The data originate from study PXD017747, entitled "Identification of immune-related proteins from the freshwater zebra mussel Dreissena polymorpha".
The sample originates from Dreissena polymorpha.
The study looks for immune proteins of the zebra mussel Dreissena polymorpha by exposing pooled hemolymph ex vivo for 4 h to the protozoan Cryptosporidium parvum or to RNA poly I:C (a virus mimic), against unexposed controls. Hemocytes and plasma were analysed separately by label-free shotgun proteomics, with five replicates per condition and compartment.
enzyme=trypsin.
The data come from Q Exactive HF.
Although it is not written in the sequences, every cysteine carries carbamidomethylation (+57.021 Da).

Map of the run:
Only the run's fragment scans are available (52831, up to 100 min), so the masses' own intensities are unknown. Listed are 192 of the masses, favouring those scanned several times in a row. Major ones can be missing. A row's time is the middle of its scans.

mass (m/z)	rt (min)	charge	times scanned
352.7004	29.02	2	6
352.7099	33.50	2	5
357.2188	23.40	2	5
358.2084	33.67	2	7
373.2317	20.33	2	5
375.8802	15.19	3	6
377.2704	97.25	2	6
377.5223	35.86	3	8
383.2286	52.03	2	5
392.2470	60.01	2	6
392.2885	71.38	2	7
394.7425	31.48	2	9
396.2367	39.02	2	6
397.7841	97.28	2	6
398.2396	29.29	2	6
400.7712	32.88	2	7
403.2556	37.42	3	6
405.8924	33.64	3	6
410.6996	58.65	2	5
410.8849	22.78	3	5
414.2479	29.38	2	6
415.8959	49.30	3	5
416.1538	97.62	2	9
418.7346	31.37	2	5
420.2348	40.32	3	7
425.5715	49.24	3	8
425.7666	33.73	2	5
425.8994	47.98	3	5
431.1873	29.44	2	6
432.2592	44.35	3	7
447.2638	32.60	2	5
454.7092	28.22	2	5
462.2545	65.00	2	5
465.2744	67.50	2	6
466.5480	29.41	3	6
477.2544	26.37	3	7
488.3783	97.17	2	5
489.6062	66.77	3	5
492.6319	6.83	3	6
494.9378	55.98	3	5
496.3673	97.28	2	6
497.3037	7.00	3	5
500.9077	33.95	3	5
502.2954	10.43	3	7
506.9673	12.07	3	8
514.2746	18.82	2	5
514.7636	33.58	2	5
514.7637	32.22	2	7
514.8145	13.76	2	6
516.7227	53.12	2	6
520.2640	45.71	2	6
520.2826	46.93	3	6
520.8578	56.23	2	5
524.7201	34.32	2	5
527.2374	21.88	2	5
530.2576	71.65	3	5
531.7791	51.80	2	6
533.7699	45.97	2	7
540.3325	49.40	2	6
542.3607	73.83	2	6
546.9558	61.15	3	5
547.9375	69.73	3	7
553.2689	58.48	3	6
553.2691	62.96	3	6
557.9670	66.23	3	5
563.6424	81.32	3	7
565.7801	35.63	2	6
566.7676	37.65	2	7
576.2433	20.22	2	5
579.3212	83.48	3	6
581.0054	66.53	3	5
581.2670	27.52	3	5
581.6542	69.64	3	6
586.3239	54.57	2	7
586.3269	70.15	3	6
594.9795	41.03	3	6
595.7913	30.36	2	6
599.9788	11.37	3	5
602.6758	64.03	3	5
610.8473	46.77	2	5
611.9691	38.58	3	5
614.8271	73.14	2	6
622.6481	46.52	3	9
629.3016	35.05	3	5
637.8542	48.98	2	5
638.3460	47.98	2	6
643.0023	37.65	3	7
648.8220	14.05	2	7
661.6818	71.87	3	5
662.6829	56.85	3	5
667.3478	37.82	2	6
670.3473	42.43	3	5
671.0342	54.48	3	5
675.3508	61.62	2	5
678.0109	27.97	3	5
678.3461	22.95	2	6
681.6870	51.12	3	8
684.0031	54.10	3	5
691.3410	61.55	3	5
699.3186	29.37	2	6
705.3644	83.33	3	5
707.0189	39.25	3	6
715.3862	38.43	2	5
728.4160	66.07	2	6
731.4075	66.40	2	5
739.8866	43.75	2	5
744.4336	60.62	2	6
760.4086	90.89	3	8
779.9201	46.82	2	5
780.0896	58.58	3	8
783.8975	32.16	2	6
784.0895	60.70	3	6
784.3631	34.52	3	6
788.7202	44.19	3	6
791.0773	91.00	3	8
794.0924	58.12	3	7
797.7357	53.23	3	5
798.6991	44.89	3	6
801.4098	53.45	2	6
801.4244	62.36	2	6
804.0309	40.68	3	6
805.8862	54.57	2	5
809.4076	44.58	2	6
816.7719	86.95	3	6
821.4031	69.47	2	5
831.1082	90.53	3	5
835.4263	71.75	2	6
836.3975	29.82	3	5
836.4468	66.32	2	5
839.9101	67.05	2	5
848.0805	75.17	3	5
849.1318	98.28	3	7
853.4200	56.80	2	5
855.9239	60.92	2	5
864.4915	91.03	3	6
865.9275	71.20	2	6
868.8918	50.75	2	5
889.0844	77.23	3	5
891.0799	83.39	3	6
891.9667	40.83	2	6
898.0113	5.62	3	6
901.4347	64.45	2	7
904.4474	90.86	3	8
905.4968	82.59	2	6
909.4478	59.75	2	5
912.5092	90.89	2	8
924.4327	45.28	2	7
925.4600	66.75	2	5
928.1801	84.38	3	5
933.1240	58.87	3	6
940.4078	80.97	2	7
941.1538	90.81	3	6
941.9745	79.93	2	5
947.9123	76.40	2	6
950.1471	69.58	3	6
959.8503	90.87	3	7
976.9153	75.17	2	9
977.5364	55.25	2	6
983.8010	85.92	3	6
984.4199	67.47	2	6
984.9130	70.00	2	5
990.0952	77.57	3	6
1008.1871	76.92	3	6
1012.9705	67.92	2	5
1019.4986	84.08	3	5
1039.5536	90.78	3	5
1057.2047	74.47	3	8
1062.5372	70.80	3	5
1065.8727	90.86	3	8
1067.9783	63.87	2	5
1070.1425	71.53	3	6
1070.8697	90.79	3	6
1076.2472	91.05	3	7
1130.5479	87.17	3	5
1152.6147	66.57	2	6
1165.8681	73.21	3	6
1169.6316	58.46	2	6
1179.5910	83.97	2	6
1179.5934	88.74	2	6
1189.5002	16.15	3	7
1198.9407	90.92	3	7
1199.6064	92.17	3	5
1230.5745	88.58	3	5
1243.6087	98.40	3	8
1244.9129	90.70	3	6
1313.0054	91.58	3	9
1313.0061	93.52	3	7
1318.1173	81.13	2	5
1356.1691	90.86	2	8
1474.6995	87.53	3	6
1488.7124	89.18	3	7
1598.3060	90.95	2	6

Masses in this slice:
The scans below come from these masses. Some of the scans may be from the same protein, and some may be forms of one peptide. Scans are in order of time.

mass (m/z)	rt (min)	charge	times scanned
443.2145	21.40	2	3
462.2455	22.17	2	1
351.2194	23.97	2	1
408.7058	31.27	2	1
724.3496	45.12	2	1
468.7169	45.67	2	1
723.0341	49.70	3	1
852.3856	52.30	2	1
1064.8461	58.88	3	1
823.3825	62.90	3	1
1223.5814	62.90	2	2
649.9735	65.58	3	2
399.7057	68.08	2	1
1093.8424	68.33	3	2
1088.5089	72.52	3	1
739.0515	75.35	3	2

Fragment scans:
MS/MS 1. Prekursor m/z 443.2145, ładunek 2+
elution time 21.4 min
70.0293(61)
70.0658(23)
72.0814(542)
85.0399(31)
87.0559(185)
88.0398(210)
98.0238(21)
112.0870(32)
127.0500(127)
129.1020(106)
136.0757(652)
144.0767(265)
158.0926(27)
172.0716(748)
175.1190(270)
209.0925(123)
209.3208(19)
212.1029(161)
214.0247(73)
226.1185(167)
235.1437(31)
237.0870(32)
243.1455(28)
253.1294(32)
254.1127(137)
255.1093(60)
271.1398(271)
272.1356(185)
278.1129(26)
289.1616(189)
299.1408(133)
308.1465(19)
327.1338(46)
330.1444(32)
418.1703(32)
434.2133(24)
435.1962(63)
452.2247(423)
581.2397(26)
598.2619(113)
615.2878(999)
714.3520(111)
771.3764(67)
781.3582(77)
Ions assigned: 175.1190 is y1 +R; 289.1616 is y2 +N; 452.2247 is y3 +Y; 615.2878 is y4 +Y; 308.1465 is y4 2+; 714.3520 is y5 +V; 771.3764 is y6 +G; 172.0716 is b2 +NG; 271.1398 is b3 +V; 158.0926 is y1-NH3; 272.1356 is y2-NH3; 435.1962 is y3-NH3; 598.2619 is y4-NH3; 253.1294 is b3-H2O; 254.1127 is b3-NH3; 87.0559 is a1; 144.0767 is a2; 243.1455 is a3; 434.2133 is precursor-H2O 2+; 278.1129 is YN internal; 299.1408 is YY-CO internal; 327.1338 is YY internal; 72.0814 is V immonium; 112.0870 is R-NH3 immonium; 136.0757 is Y immonium
Top candidate: NGVYYNR 0.99

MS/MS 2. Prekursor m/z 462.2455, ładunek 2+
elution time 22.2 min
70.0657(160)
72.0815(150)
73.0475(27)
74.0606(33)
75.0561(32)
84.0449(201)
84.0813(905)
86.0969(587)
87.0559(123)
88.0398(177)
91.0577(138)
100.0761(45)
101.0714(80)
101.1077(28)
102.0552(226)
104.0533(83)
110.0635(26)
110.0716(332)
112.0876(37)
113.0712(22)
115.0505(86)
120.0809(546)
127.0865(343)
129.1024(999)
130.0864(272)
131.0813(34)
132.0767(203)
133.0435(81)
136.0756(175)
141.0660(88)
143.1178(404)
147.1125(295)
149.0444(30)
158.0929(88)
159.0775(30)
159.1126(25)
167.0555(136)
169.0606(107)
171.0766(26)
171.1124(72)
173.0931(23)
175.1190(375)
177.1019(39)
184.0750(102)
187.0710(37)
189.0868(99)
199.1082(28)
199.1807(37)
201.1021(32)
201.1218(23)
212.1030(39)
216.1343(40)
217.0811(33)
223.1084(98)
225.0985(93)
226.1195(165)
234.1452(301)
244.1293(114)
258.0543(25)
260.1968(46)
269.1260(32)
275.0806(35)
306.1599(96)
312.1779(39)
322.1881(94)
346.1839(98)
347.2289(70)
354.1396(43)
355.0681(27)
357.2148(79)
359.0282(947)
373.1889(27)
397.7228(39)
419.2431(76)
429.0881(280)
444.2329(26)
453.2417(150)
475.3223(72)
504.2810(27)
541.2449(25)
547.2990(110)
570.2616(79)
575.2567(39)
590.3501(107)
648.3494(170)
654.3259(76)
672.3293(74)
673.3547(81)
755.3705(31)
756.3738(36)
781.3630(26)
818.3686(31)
Ions assigned: nothing assigned
Top candidate: unknown

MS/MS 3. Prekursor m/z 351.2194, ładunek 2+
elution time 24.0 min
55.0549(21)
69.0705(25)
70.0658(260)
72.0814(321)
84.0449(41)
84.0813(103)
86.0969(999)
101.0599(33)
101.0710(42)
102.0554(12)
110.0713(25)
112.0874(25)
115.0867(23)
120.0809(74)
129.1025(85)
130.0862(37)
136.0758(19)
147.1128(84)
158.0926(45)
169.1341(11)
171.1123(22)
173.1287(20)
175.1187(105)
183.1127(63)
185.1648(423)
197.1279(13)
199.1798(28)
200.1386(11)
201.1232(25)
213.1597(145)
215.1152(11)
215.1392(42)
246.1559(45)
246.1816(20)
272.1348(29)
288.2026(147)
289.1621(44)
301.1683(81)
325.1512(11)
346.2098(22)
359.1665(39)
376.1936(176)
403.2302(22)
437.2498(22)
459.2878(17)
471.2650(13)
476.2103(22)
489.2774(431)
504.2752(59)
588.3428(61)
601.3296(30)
Ions assigned: 175.1187 is y1 +R; 289.1621 is y3 +GG; 376.1936 is y4 +S; 489.2774 is y5 +I; 588.3428 is y6 +V; 213.1597 is b2 +IV; 158.0926 is y1-NH3; 215.1152 is y2-NH3; 272.1348 is y3-NH3; 359.1665 is y4-NH3; 471.2650 is y5-H2O; 185.1648 is a2; 173.1287 is IS-CO internal; 183.1127 is IS-H2O internal; 201.1232 is IS internal; 72.0814 is V immonium; 86.0969 is L/I immonium; 112.0874 is R-NH3 immonium
Top candidate: IVISGGR 0.90

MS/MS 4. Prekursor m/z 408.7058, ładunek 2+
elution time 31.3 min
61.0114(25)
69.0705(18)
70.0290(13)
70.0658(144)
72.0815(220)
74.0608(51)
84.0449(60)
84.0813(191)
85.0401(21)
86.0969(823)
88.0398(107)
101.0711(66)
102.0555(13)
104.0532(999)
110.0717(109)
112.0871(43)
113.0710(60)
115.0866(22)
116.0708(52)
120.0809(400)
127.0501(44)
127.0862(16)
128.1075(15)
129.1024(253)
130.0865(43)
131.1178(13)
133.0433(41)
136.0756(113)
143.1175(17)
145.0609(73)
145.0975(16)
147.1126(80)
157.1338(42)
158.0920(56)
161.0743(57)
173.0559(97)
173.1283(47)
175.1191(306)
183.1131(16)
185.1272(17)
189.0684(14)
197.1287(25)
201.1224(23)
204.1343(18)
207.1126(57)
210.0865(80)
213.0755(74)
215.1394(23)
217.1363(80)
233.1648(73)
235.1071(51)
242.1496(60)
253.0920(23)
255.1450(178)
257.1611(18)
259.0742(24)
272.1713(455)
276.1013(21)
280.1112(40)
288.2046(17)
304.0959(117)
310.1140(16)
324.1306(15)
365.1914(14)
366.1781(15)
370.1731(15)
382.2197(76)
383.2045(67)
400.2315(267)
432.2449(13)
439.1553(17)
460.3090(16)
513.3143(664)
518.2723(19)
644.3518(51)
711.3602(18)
Ions assigned: 175.1191 is y1 +R; 272.1713 is y2 +P; 400.2315 is y3 +Q; 513.3143 is y4 +L; 257.1611 is y4 2+; 644.3518 is y5 +M; 173.0559 is b2 +DG; 304.0959 is b3 +M; 158.0920 is y1-NH3; 255.1450 is y2-NH3; 382.2197 is y3-H2O; 383.2045 is y3-NH3; 88.0398 is a1; 145.0609 is a2; 276.1013 is a3; 161.0743 is GM-CO internal; 189.0684 is GM internal; 242.1496 is LQ internal; 70.0658 is P immonium; 84.0449 is Q-NH3 immonium; 86.0969 is L/I immonium; 101.0711 is Q immonium; 104.0532 is M immonium; 112.0871 is R-NH3 immonium
Top candidate: DGMLQPR 0.99

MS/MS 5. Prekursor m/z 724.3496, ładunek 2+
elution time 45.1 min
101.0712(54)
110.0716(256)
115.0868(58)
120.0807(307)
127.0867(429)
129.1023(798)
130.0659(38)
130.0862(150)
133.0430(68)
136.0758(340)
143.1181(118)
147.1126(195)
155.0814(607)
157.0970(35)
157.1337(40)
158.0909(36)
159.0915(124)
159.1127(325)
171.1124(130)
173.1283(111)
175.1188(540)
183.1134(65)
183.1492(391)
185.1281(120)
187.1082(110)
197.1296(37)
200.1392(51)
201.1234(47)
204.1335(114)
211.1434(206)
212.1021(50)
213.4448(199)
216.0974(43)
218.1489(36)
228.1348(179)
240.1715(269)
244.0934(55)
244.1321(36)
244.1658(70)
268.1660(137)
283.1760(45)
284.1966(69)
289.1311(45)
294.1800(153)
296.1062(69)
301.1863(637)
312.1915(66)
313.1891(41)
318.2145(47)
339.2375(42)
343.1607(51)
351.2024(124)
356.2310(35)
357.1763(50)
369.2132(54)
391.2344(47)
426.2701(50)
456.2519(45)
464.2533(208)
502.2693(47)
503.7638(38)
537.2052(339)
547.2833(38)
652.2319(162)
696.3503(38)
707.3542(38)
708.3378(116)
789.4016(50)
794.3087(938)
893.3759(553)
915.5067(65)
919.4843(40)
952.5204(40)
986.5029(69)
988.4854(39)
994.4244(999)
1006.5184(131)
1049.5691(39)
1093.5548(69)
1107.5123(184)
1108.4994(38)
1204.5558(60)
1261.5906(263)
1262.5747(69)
Ions assigned: 175.1188 is y1 +R; 537.2052 is y4 +CSD; 652.2319 is y5 +D; 794.3087 is y7 +AA; 893.3759 is y8 +V; 994.4244 is y9 +T; 1107.5123 is y10 +I; 1204.5558 is y11 +P; 1261.5906 is y12 +G; 187.1082 is b2 +SV; 244.1321 is b3 +G; 158.0909 is y1-NH3; 159.1127 is a2; 268.1660 is GPI internal; 294.1800 is PIT-H2O internal; 312.1915 is PIT internal; 357.1763 is VAAD internal; 369.2132 is GPIT internal; 133.0430 is C(cam) immonium
Top candidate: SVGPITVAADCSDR 0.99

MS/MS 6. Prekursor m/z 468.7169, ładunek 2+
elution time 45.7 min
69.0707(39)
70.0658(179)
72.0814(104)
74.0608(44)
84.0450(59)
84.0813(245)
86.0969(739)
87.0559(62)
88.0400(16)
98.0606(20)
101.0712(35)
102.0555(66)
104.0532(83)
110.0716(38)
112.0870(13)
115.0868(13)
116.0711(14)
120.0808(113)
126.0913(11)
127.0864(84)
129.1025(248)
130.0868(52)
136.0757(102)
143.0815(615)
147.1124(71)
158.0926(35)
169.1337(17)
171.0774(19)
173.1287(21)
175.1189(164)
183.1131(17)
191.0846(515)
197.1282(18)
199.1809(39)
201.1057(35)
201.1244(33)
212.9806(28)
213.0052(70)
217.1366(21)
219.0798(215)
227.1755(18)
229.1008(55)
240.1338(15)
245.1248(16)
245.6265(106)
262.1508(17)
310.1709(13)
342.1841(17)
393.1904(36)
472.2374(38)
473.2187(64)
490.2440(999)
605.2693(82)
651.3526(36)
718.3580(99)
Ions assigned: 175.1189 is y1 +R; 262.1508 is y2 +S; 393.1904 is y3 +M; 490.2440 is y4 +P; 245.6265 is y4 2+; 605.2693 is y5 +D; 718.3580 is y6 +I; 219.0798 is b2 +SM; 158.0926 is y1-NH3; 245.1248 is y2-NH3; 472.2374 is y4-H2O; 473.2187 is y4-NH3; 191.0846 is a2; 201.1057 is PM-CO internal; 229.1008 is PM internal; 70.0658 is P immonium; 86.0969 is L/I immonium; 88.0400 is D immonium; 104.0532 is M immonium; 112.0870 is R-NH3 immonium
Top candidate: SMIDPMSR 0.99

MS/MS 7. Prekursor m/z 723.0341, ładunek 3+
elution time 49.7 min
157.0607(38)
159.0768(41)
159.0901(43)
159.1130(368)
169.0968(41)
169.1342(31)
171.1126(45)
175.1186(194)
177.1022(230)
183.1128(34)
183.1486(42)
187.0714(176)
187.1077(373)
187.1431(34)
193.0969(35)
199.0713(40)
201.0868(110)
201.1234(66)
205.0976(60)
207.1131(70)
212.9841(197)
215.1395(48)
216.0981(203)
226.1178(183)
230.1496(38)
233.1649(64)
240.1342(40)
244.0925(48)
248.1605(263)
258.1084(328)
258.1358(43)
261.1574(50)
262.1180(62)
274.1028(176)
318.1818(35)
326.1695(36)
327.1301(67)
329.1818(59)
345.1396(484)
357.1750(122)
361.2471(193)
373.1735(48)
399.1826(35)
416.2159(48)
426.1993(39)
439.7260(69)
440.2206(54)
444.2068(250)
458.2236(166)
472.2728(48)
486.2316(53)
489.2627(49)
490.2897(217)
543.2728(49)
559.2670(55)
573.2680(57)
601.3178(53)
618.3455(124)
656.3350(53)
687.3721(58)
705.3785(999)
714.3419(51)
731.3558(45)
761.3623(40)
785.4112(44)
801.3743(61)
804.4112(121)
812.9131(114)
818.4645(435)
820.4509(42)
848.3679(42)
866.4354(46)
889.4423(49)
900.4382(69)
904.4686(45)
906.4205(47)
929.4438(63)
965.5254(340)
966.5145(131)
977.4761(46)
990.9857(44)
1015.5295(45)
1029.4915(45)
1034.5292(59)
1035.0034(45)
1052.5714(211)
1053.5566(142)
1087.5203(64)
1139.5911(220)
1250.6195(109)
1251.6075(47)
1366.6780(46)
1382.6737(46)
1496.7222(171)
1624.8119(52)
Ions assigned: 248.1605 is y2 +TK; 361.2471 is y3 +L; 490.2897 is y4 +E; 618.3455 is y5 +Q; 705.3785 is y6 +S; 818.4645 is y7 +I; 965.5254 is y8 +F; 1052.5714 is y9 +S; 1139.5911 is y10 +S; 1382.6737 is y12 +DQ; 1496.7222 is y13 +N; 1624.8119 is y14 +K; 812.9131 is y14 2+; 990.9857 is y18 2+; 1034.5292 is y19 2+ +S; 187.1077 is b2 +VS; 373.1735 is b4 +GE; 444.2068 is b5 +A; 543.2728 is b6 +V; 785.4112 is b8 +KN; 900.4382 is b9 +D; 230.1496 is y2-H2O; 472.2728 is y4-H2O; 601.3178 is y5-NH3; 687.3721 is y6-H2O; 1250.6195 is y11-NH3; 804.4112 is y14-NH3 2+; 889.4423 is y16-NH3 2+; 169.0968 is b2-H2O; 226.1178 is b3-H2O; 426.1993 is b5-H2O; 159.1130 is a2; 416.2159 is a5; 159.0768 is GE-CO internal; 171.1126 is AV internal; 183.1128 is IS-H2O internal; 187.0714 is GE internal; 187.1431 is LT-CO internal; 201.0868 is EA internal; 201.1234 is IS internal; 215.1395 is LT internal; 216.0981 is QS internal; 233.1649 is FI-CO internal; 244.0925 is DQ internal; 258.1084 is QE internal; 261.1574 is FI internal; 274.1028 is SGE internal; 327.1301 is SQE-H2O internal; 329.1818 is ISQ internal; 345.1396 is SQE internal; 357.1750 is GEAV internal; 458.2236 is ISQE internal; 486.2316 is KNDQ internal
Top candidate: VSGEAVKNDQSSFISQELTK 0.99

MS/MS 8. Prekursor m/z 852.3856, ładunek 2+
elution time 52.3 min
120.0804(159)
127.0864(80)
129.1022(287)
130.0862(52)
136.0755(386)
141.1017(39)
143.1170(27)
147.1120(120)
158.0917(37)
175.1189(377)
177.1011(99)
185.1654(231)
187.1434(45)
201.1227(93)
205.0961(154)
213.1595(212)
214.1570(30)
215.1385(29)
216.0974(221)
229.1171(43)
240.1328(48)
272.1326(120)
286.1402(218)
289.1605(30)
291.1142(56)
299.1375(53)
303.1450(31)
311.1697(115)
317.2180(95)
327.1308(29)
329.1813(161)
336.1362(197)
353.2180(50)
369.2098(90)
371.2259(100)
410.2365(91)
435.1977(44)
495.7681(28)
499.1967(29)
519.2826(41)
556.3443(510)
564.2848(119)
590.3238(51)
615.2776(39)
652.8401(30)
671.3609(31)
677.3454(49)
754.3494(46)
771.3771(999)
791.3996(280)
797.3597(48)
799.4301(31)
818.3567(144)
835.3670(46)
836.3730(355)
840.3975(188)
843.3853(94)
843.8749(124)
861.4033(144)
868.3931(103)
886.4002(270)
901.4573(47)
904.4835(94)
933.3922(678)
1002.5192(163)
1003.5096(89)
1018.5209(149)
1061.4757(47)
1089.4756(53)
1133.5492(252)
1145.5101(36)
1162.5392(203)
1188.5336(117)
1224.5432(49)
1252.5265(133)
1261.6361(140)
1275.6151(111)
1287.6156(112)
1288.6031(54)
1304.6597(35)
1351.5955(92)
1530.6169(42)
Compared with scan 1, this peptide measures about 818.34 Da heavier. Shared peaks include that scan's y1, y2, y4 and y6. Moved by the same mass: that scan's b3 to 1089.4756 (b9 here).
Ions assigned: 175.1189 is y1 +R; 289.1605 is y2 +N; 615.2776 is y4 +YY; 771.3771 is y6 +GV; 886.4002 is y7 +N(+0.98); 205.0961 is b2 +GF; 336.1362 is b3 +M; 499.1967 is b4 +Y; 818.3567 is b6 +YR; 933.3922 is b7 +N(+0.98); 1089.4756 is b9 +GV; 1252.5265 is b10 +Y; 158.0917 is y1-NH3; 272.1326 is y2-NH3; 435.1977 is y3-NH3; 754.3494 is y6-NH3; 1188.5336 is y9-NH3; 1351.5955 is y10-NH3; 177.1011 is a2; 1061.4757 is a9; 1224.5432 is a10; 843.3853 is precursor-H2O 2+; 843.8749 is precursor-NH3 2+; 299.1375 is YY-CO internal; 327.1308 is YY internal; 120.0804 is F immonium; 136.0755 is Y immonium
Top candidate: GFMYYRN(+0.98)GVYYNR 0.99

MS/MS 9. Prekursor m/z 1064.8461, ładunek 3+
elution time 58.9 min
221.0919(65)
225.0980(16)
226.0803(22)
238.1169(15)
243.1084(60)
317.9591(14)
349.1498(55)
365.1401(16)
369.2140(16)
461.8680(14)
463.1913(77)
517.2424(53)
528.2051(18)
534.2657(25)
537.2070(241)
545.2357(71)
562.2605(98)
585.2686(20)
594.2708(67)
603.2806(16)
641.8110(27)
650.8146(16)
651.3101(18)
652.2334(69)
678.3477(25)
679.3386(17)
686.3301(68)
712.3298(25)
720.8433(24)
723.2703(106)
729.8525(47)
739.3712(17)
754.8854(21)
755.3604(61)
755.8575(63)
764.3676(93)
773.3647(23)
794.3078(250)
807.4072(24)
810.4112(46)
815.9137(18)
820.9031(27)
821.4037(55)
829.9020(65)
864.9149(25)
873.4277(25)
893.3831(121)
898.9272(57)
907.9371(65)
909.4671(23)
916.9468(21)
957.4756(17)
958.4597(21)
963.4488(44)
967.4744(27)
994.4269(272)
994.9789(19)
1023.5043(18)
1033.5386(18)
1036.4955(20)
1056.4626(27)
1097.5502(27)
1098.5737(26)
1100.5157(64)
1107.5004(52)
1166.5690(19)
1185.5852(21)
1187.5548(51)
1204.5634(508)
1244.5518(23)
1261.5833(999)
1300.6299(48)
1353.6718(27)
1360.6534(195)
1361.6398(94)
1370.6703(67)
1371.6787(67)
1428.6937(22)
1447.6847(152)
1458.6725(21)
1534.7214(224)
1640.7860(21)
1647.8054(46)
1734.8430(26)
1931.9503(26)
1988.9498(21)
Against scan 5, the neutral mass is about 1744.83 Da heavier. Shared peaks include that scan's y4, y5, y7, y8, y9, y10, y11 and y12. Moved by the same mass: that scan's b2 to 1931.9503 (b19 here), b3 to 1988.9498 (b20 here).
Ions assigned: 537.2070 is y4; 652.2334 is y5 +D; 723.2703 is y6 +A; 794.3078 is y7 +A; 893.3831 is y8 +V; 994.4269 is y9 +T; 1107.5004 is y10 +I; 1204.5634 is y11 +P; 1261.5833 is y12 +G; 1360.6534 is y13 +V; 1447.6847 is y14 +S; 1534.7214 is y15 +S; 1647.8054 is y16 +L; 1734.8430 is y17 +S; 221.0919 is b2 +GY; 349.1498 is b3 +Q; 463.1913 is b4 +N; 562.2605 is b5 +V; 963.4488 is b9; 1100.5157 is b10 +H; 1187.5548 is b11 +S; 594.2708 is b11 2+; 1300.6299 is b12 +L; 650.8146 is b12 2+; 1371.6787 is b13 +A; 686.3301 is b13 2+; 1458.6725 is b14 +S; 729.8525 is b14 2+; 773.3647 is b15 2+ +S; 829.9020 is b16 2+ +L; 873.4277 is b17 2+ +S; 916.9468 is b18 2+ +S; 1931.9503 is b19 +V; 1988.9498 is b20 +G; 994.9789 is b20 2+; 1244.5518 is y12-NH3; 545.2357 is b5-NH3; 585.2686 is b11-H2O 2+; 641.8110 is b12-H2O 2+; 1353.6718 is b13-H2O; 720.8433 is b14-H2O 2+; 764.3676 is b15-H2O 2+; 1640.7860 is b16-H2O; 820.9031 is b16-H2O 2+; 821.4037 is b16-NH3 2+; 864.9149 is b17-NH3 2+; 907.9371 is b18-H2O 2+; 957.4756 is b19-H2O 2+; 534.2657 is a5; 225.0980 is HS internal; 243.1084 is QN internal; 369.2140 is GPIT internal; 651.3101 is b12 2+ 13C
Top candidate: GYQNVGKSEHSLASSLSSVGPITVAADCSDR 0.99

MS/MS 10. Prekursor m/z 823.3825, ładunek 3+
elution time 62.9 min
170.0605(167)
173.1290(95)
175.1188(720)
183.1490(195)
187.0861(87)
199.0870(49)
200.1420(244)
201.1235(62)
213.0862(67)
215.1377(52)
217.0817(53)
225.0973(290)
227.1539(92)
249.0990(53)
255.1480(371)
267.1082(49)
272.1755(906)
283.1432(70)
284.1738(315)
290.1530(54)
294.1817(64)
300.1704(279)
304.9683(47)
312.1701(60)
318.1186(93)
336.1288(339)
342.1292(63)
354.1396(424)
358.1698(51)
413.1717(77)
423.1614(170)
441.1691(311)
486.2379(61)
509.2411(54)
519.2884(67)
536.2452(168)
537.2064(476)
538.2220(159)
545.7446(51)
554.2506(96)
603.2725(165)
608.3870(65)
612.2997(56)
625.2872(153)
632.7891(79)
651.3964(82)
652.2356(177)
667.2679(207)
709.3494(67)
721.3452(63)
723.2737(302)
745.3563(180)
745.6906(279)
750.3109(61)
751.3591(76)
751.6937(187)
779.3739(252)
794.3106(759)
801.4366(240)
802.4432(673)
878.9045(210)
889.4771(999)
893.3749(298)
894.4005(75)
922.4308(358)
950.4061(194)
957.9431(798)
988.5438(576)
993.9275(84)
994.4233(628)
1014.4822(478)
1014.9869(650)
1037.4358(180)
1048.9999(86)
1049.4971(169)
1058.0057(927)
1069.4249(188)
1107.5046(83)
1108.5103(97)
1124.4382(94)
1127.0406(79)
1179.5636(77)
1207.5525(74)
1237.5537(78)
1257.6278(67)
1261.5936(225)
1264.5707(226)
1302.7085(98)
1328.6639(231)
Ions assigned: nothing assigned
Top candidate: unassigned

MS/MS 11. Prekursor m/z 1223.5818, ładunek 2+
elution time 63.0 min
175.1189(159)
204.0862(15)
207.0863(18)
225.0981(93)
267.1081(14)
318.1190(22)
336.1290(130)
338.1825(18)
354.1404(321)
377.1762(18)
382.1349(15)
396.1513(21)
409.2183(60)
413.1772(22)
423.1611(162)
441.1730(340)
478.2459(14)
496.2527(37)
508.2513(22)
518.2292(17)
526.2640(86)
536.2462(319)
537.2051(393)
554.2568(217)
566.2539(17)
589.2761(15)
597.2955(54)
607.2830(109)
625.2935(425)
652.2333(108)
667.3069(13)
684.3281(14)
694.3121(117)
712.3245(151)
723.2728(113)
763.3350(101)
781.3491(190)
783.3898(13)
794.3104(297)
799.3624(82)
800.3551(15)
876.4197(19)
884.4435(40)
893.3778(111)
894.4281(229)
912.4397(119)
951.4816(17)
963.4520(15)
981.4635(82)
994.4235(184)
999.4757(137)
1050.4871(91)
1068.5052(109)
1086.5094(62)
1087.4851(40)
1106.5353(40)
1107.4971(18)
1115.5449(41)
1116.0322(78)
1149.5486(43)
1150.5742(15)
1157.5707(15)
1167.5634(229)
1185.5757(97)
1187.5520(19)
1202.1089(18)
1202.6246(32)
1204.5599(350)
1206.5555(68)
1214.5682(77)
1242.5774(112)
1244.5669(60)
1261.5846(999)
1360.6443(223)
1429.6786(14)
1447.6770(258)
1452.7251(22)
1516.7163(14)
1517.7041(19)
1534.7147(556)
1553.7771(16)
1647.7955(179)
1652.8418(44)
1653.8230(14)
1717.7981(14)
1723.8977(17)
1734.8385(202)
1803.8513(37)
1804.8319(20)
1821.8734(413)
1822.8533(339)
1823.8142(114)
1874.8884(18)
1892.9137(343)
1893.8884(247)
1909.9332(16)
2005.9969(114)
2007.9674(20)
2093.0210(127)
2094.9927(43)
Relative to scan 9, this peptide measures about 746.37 Da lighter. The peaks in common include that scan's y10, y11, y12, y13, y14, y15, y16 and y17. Moved by the same mass: scan 9's b10 to 354.1404 (b3 here), b12 to 554.2568 (b5 here), b19 to 1185.5757 (b12 here), b20 to 1242.5774 (b13 here).
Ions assigned: 175.1189 is y1 +R; 377.1762 is y3 +SD; 537.2051 is y4 +C; 652.2333 is y5 +D; 723.2728 is y6 +A; 794.3104 is y7 +A; 893.3778 is y8 +V; 994.4235 is y9 +T; 1107.4971 is y10 +I; 1204.5599 is y11 +P; 1261.5846 is y12 +G; 1360.6443 is y13 +V; 1447.6770 is y14 +S; 1534.7147 is y15 +S; 1647.7955 is y16 +L; 1734.8385 is y17 +S; 1821.8734 is y18 +S; 1892.9137 is y19 +A; 2005.9969 is y20 +L; 2093.0210 is y21 +S; 1115.5449 is y22 2+ +H; 354.1404 is b3 +SEH; 441.1730 is b4 +S; 554.2568 is b5 +L; 625.2935 is b6 +A; 712.3245 is b7 +S; 799.3624 is b8 +S; 912.4397 is b9 +L; 999.4757 is b10 +S; 1086.5094 is b11 +S; 1185.5757 is b12 +V; 1242.5774 is b13 +G; 1452.7251 is b15 +PI; 1553.7771 is b16 +T; 1652.8418 is b17 +V; 1723.8977 is b18 +A; 1909.9332 is b20 +AD; 1187.5520 is y11-NH3; 1244.5669 is y12-NH3; 1429.6786 is y14-H2O; 1516.7163 is y15-H2O; 1517.7041 is y15-NH3; 1717.7981 is y17-NH3; 1803.8513 is y18-H2O; 1804.8319 is y18-NH3; 1874.8884 is y19-H2O; 1106.5353 is y22-H2O 2+; 336.1290 is b3-H2O; 423.1611 is b4-H2O; 536.2462 is b5-H2O; 607.2830 is b6-H2O; 694.3121 is b7-H2O; 781.3491 is b8-H2O; 894.4281 is b9-H2O; 981.4635 is b10-H2O; 1068.5052 is b11-H2O; 1167.5634 is b12-H2O; 413.1772 is a4; 526.2640 is a5; 597.2955 is a6; 684.3281 is a7; 884.4435 is a9; 1214.5682 is precursor-H2O 2+; 207.0863 is HS-H2O internal; 225.0981 is HS internal; 267.1081 is EH internal; 338.1825 is HSL internal; 409.2183 is HSLA internal
Top candidate: SEHSLASSLSSVGPITVAADCSDR 0.99

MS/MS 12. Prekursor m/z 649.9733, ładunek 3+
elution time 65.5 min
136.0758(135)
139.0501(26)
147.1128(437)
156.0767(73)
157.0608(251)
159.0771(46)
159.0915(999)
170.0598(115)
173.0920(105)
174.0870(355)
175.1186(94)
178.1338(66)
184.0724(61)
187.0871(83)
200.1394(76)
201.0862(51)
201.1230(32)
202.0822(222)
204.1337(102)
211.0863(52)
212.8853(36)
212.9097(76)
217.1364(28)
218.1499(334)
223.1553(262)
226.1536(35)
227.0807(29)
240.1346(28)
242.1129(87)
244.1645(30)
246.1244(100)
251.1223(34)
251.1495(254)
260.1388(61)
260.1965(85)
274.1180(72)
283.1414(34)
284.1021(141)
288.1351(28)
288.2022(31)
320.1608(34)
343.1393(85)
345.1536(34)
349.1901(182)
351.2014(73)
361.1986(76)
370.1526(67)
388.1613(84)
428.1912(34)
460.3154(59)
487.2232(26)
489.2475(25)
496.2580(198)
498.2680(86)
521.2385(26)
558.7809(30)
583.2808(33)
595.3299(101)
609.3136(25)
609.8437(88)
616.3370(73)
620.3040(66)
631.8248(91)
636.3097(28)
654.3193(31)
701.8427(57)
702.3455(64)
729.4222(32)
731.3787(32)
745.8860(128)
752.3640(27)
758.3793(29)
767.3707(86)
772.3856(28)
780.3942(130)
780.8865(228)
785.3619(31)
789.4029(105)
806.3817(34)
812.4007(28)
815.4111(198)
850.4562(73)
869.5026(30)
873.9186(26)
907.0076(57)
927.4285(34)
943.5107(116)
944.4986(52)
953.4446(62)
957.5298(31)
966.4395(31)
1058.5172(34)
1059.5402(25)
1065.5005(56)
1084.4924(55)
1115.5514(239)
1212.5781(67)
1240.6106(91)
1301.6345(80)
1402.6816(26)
Ions assigned: 147.1128 is y1 +K; 218.1499 is y2 +A; 349.1901 is y3 +M; 496.2580 is y4 +F; 595.3299 is y5 +V; 815.4111 is y7 +GY; 943.5107 is y8 +K; 1115.5514 is y10 +GD; 1301.6345 is y11 +W; 1402.6816 is y12 +T; 701.8427 is y12 2+; 752.3640 is y13 2+ +T; 780.8865 is y14 2+ +G; 873.9186 is y15 2+ +W; 202.0822 is b2 +NS; 388.1613 is b3 +W; 200.1394 is y2-H2O; 201.1230 is y2-NH3; 184.0724 is b2-H2O; 370.1526 is b3-H2O; 174.0870 is a2; 159.0771 is GT internal; 246.1244 is SW-CO internal; 260.1388 is TW-CO internal; 274.1180 is SW internal; 288.1351 is TW internal; 320.1608 is GYV internal; 345.1536 is WGT internal; 136.0758 is Y immonium; 159.0915 is W immonium; 702.3455 is y12 2+ 13C
Top candidate: NSWGTTWGDKGYVFMAK 0.99

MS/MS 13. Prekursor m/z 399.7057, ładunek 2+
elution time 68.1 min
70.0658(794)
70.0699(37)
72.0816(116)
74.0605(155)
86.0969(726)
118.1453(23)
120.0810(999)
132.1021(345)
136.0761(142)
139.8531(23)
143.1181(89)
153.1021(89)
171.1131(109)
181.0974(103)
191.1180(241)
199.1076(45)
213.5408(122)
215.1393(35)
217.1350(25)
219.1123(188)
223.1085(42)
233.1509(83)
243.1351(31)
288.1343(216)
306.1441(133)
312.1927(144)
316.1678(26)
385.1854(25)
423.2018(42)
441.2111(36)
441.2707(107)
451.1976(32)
Ions assigned: 132.1021 is y1 +L; 233.1509 is y2 +T; 219.1123 is b2 +FA; 306.1441 is b3 +S; 215.1393 is y2-H2O; 312.1927 is y3-H2O; 288.1343 is b3-H2O; 451.1976 is b4-H2O; 191.1180 is a2; 171.1131 is PT-CO internal; 181.0974 is PT-H2O internal; 199.1076 is PT internal; 70.0658 is P immonium; 74.0605 is T immonium; 86.0969 is L/I immonium; 120.0810 is F immonium; 136.0761 is Y immonium
Top candidate: FASYPTL 0.90

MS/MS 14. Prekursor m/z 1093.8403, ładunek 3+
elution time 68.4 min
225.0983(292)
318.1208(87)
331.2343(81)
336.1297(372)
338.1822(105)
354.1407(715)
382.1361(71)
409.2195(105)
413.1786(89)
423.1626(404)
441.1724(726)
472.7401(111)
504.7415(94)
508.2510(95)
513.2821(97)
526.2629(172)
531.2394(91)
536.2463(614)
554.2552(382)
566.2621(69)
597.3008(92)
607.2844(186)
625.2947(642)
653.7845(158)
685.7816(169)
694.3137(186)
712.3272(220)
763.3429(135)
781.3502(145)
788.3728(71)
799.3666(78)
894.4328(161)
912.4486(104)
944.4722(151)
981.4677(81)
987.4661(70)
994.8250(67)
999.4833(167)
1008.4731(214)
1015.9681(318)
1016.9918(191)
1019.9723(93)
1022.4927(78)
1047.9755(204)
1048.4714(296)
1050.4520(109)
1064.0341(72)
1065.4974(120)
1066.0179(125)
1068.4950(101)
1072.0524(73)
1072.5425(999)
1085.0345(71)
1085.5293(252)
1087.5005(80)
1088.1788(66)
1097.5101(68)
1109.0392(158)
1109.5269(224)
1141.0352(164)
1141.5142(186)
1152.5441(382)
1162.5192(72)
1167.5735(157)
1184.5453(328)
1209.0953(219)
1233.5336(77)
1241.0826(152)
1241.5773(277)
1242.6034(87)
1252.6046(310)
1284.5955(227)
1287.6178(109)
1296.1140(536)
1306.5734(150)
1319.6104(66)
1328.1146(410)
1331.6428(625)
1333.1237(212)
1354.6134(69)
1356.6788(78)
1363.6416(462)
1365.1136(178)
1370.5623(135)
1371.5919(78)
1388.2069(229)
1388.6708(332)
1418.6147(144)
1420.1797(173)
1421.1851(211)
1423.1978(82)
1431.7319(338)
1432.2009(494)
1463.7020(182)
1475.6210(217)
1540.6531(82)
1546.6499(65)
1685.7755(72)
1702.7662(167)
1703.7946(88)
Relative to scan 11, this peptide measures about 833.35 Da heavier. Recurring here: that scan's b4, b5, b6, b7, b8, b9, b10 and b13. Moved by the same mass: scan 11's y1 to 1008.4731 (y7 here), y4 to 1370.5623 (y10 here).
Ions assigned: 338.1822 is y2 +YR; 1008.4731 is y7; 504.7415 is y7 2+; 1370.5623 is y10 +CSD; 685.7816 is y10 2+; 1047.9755 is y18 2+; 1097.5101 is y19 2+ +V; 1141.0352 is y20 2+ +S; 1184.5453 is y21 2+ +S; 1241.0826 is y22 2+ +L; 1284.5955 is y23 2+ +S; 1328.1146 is y24 2+ +S; 1363.6416 is y25 2+ +A; 1420.1797 is y26 2+ +L; 1463.7020 is y27 2+ +S; 354.1407 is b3 +SEH; 441.1724 is b4 +S; 554.2552 is b5 +L; 625.2947 is b6 +A; 712.3272 is b7 +S; 799.3666 is b8 +S; 912.4486 is b9 +L; 999.4833 is b10 +S; 1242.6034 is b13 +SVG; 788.3728 is y6-CH4SO; 944.4722 is y7-CH4SO; 472.7401 is y7-CH4SO 2+; 1306.5734 is y10-CH4SO; 653.7845 is y10-CH4SO 2+; 1152.5441 is y21-CH4SO 2+; 1252.6046 is y23-CH4SO 2+; 1296.1140 is y24-CH4SO 2+; 1319.6104 is y24-NH3 2+; 1331.6428 is y25-CH4SO 2+; 1354.6134 is y25-H2O 2+; 336.1297 is b3-H2O; 423.1626 is b4-H2O; 536.2463 is b5-H2O; 607.2844 is b6-H2O; 694.3137 is b7-H2O; 781.3502 is b8-H2O; 894.4328 is b9-H2O; 981.4677 is b10-H2O; 1068.4950 is b11-H2O; 1167.5735 is b12-H2O; 413.1786 is a4; 526.2629 is a5; 597.3008 is a6; 1088.1788 is precursor-NH3 3+; 225.0983 is HS internal; 409.2195 is HSLA internal; 1048.4714 is y18 2+ 13C; 1241.5773 is y22 2+ 13C
Top candidate: SEHSLASSLSSVGPITVAADCSDRGFM(+15.99)YYR 0.90

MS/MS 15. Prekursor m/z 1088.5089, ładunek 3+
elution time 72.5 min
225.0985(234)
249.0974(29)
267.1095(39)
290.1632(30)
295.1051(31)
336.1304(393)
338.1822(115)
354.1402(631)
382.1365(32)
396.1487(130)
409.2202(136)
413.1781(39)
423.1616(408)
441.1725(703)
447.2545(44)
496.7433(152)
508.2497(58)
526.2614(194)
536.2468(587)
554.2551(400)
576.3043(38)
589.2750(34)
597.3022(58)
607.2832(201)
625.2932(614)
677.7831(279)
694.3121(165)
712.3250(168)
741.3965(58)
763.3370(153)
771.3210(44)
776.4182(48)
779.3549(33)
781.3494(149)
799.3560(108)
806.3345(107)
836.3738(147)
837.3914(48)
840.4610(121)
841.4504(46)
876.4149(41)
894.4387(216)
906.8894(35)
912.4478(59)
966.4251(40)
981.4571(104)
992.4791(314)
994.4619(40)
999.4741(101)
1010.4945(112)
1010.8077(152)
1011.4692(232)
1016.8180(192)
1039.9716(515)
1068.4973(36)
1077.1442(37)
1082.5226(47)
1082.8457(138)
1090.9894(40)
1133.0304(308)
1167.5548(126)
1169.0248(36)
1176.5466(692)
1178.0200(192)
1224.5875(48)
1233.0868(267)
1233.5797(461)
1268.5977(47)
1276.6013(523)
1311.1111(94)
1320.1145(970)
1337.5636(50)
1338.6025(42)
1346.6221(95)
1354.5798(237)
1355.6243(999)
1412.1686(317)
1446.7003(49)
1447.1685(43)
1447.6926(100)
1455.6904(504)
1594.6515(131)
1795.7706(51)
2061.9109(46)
Relative to scan 14, this peptide measures about 15.99 Da lighter. Recurring here: that scan's b4, b5, b6, b7, b8, b9, b10 and y2. Moved by the same mass, divided by the ion's charge: that scan's y7 to 992.4791, y7 2+ to 496.7433, y10 to 1354.5798, y10 2+ to 677.7831, y18 2+ to 1039.9716.
Ions assigned: 338.1822 is y2 +YR; 779.3549 is y5 +FMY; 836.3738 is y6 +G; 992.4791 is y7 +R; 496.7433 is y7 2+; 1354.5798 is y10 +CSD; 677.7831 is y10 2+; 806.3345 is y13 2+ +AAD; 1011.4692 is y17 2+; 1039.9716 is y18 2+ +G; 1133.0304 is y20 2+ +SV; 1176.5466 is y21 2+ +S; 1233.0868 is y22 2+ +L; 1276.6013 is y23 2+ +S; 1320.1145 is y24 2+ +S; 1355.6243 is y25 2+ +A; 1412.1686 is y26 2+ +L; 1455.6904 is y27 2+ +S; 354.1402 is b3 +SEH; 441.1725 is b4 +S; 554.2551 is b5 +L; 625.2932 is b6 +A; 712.3250 is b7 +S; 799.3560 is b8 +S; 912.4478 is b9 +L; 999.4741 is b10 +S; 1594.6515 is y13-NH3; 2061.9109 is y18-NH3; 1311.1111 is y24-H2O 2+; 1346.6221 is y25-H2O 2+; 1446.7003 is y27-H2O 2+; 1447.1685 is y27-NH3 2+; 336.1304 is b3-H2O; 423.1616 is b4-H2O; 536.2468 is b5-H2O; 607.2832 is b6-H2O; 694.3121 is b7-H2O; 781.3494 is b8-H2O; 894.4387 is b9-H2O; 981.4571 is b10-H2O; 1068.4973 is b11-H2O; 1167.5548 is b12-H2O; 1224.5875 is b13-H2O; 413.1781 is a4; 526.2614 is a5; 597.3022 is a6; 1082.8457 is precursor-NH3 3+; 225.0985 is HS internal; 249.0974 is EH-H2O internal; 267.1095 is EH internal; 409.2202 is HSLA internal; 1233.5797 is y22 2+ 13C
Top candidate: SEHSLASSLSSVGPITVAADCSDRGFMYYR 0.98

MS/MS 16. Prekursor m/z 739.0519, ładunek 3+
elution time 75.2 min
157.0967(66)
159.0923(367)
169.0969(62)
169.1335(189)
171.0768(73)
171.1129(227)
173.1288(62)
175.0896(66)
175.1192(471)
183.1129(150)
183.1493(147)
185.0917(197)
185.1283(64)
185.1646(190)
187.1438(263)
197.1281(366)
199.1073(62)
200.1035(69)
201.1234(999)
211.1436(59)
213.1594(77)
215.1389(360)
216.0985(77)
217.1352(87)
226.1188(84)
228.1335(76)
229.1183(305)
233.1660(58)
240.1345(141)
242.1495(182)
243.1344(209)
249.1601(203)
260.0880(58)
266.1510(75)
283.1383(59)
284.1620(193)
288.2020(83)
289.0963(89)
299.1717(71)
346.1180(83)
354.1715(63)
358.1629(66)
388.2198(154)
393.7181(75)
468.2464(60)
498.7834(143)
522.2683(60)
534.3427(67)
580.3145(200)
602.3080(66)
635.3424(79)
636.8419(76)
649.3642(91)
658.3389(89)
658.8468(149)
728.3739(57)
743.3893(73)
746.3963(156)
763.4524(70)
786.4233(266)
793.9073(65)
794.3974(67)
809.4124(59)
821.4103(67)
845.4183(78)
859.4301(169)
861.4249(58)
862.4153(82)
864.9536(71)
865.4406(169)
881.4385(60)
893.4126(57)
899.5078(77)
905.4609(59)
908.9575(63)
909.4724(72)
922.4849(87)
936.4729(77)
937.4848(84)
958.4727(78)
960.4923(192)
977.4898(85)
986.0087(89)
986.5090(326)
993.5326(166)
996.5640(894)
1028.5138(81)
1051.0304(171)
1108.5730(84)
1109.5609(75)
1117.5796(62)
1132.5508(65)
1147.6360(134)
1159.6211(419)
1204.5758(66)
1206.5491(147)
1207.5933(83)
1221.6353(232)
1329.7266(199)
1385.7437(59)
Ions assigned: 175.1192 is y1 +R; 226.1188 is y3 2+ +FE; 522.2683 is y4 +A; 635.3424 is y5 +I; 763.4524 is y6 +K; 993.5326 is y8 +TE; 1108.5730 is y9 +D; 1221.6353 is y10 +L; 743.3893 is y12 2+ +TY; 793.9073 is y13 2+ +T; 859.4301 is y14 2+ +M; 908.9575 is y15 2+ +V; 215.1389 is b2 +LT; 197.1281 is b2-H2O; 284.1620 is b3-H2O; 1204.5758 is b11-H2O; 187.1438 is a2
Top candidate: LTSPVMTTYLDTEKIAFER 0.99

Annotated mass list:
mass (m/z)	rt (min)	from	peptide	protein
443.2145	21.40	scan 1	NGVYYNR	Peptidase C1A papain C-terminal domain-containing protein (A0A9D4FH91)
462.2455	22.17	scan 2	unassigned	-
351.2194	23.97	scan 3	IVISGGR	Electron transfer flavoprotein alpha/beta-subunit N-terminal domain-containing protein (A0A9D4KCJ6)
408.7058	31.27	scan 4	DGMLQPR	Calponin-homology (CH) domain-containing protein (A0A9D4HWR1)
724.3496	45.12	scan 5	SVGPITVAADCSDR	Peptidase C1A papain C-terminal domain-containing protein (A0A9D4FH91)
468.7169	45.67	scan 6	SMIDPMSR	Calponin-homology (CH) domain-containing protein (A0A9D4HWR1)
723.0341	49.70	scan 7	VSGEAVKNDQSSFISQELTK	Electron transfer flavoprotein alpha/beta-subunit N-terminal domain-containing protein (A0A9D4KCJ6)
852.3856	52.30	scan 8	GFMYYRN(+0.98)GVYYNR	Peptidase C1A papain C-terminal domain-containing protein (A0A9D4FH91)
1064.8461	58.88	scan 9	GYQNVGKSEHSLASSLSSVGPITVAADCSDR	Peptidase C1A papain C-terminal domain-containing protein (A0A9D4FH91)
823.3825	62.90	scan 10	unassigned	-
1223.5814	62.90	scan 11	SEHSLASSLSSVGPITVAADCSDR	Peptidase C1A papain C-terminal domain-containing protein (A0A9D4FH91)
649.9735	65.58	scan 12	NSWGTTWGDKGYVFMAK	Peptidase C1A papain C-terminal domain-containing protein (A0A9D4FH91)
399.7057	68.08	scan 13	FASYPTL	Peptidase C1A papain C-terminal domain-containing protein (A0A9D4FH91)
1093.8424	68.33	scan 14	SEHSLASSLSSVGPITVAADCSDRGFM(+15.99)YYR	Peptidase C1A papain C-terminal domain-containing protein (A0A9D4FH91)
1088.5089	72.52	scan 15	SEHSLASSLSSVGPITVAADCSDRGFMYYR	Peptidase C1A papain C-terminal domain-containing protein (A0A9D4FH91)
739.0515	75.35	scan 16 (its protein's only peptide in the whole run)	LTSPVMTTYLDTEKIAFER	Ankyrin repeat domain-containing protein (A0A9D4N2V2) (rests on one peptide)

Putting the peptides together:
- Scans 1, 5, 8, 9, 11, 12, 13, 14 and 15: 8 peptides of Peptidase C1A papain C-terminal domain-containing protein (DPMN_152317, A0A9D4FH91). These scans cover residues 42-85, 113-129 and 140-146 of its 146 residues.
- Scans 3 and 7: 2 peptides of Electron transfer flavoprotein alpha/beta-subunit N-terminal domain-containing protein (DPMN_110418, A0A9D4KCJ6). These scans cover residues 200-219 and 230-236 of its 733 residues.
- Scans 4 and 6: 2 peptides of Calponin-homology (CH) domain-containing protein (DPMN_042204, A0A9D4HWR1). These scans cover residues 73-80 and 217-223 of its 369 residues.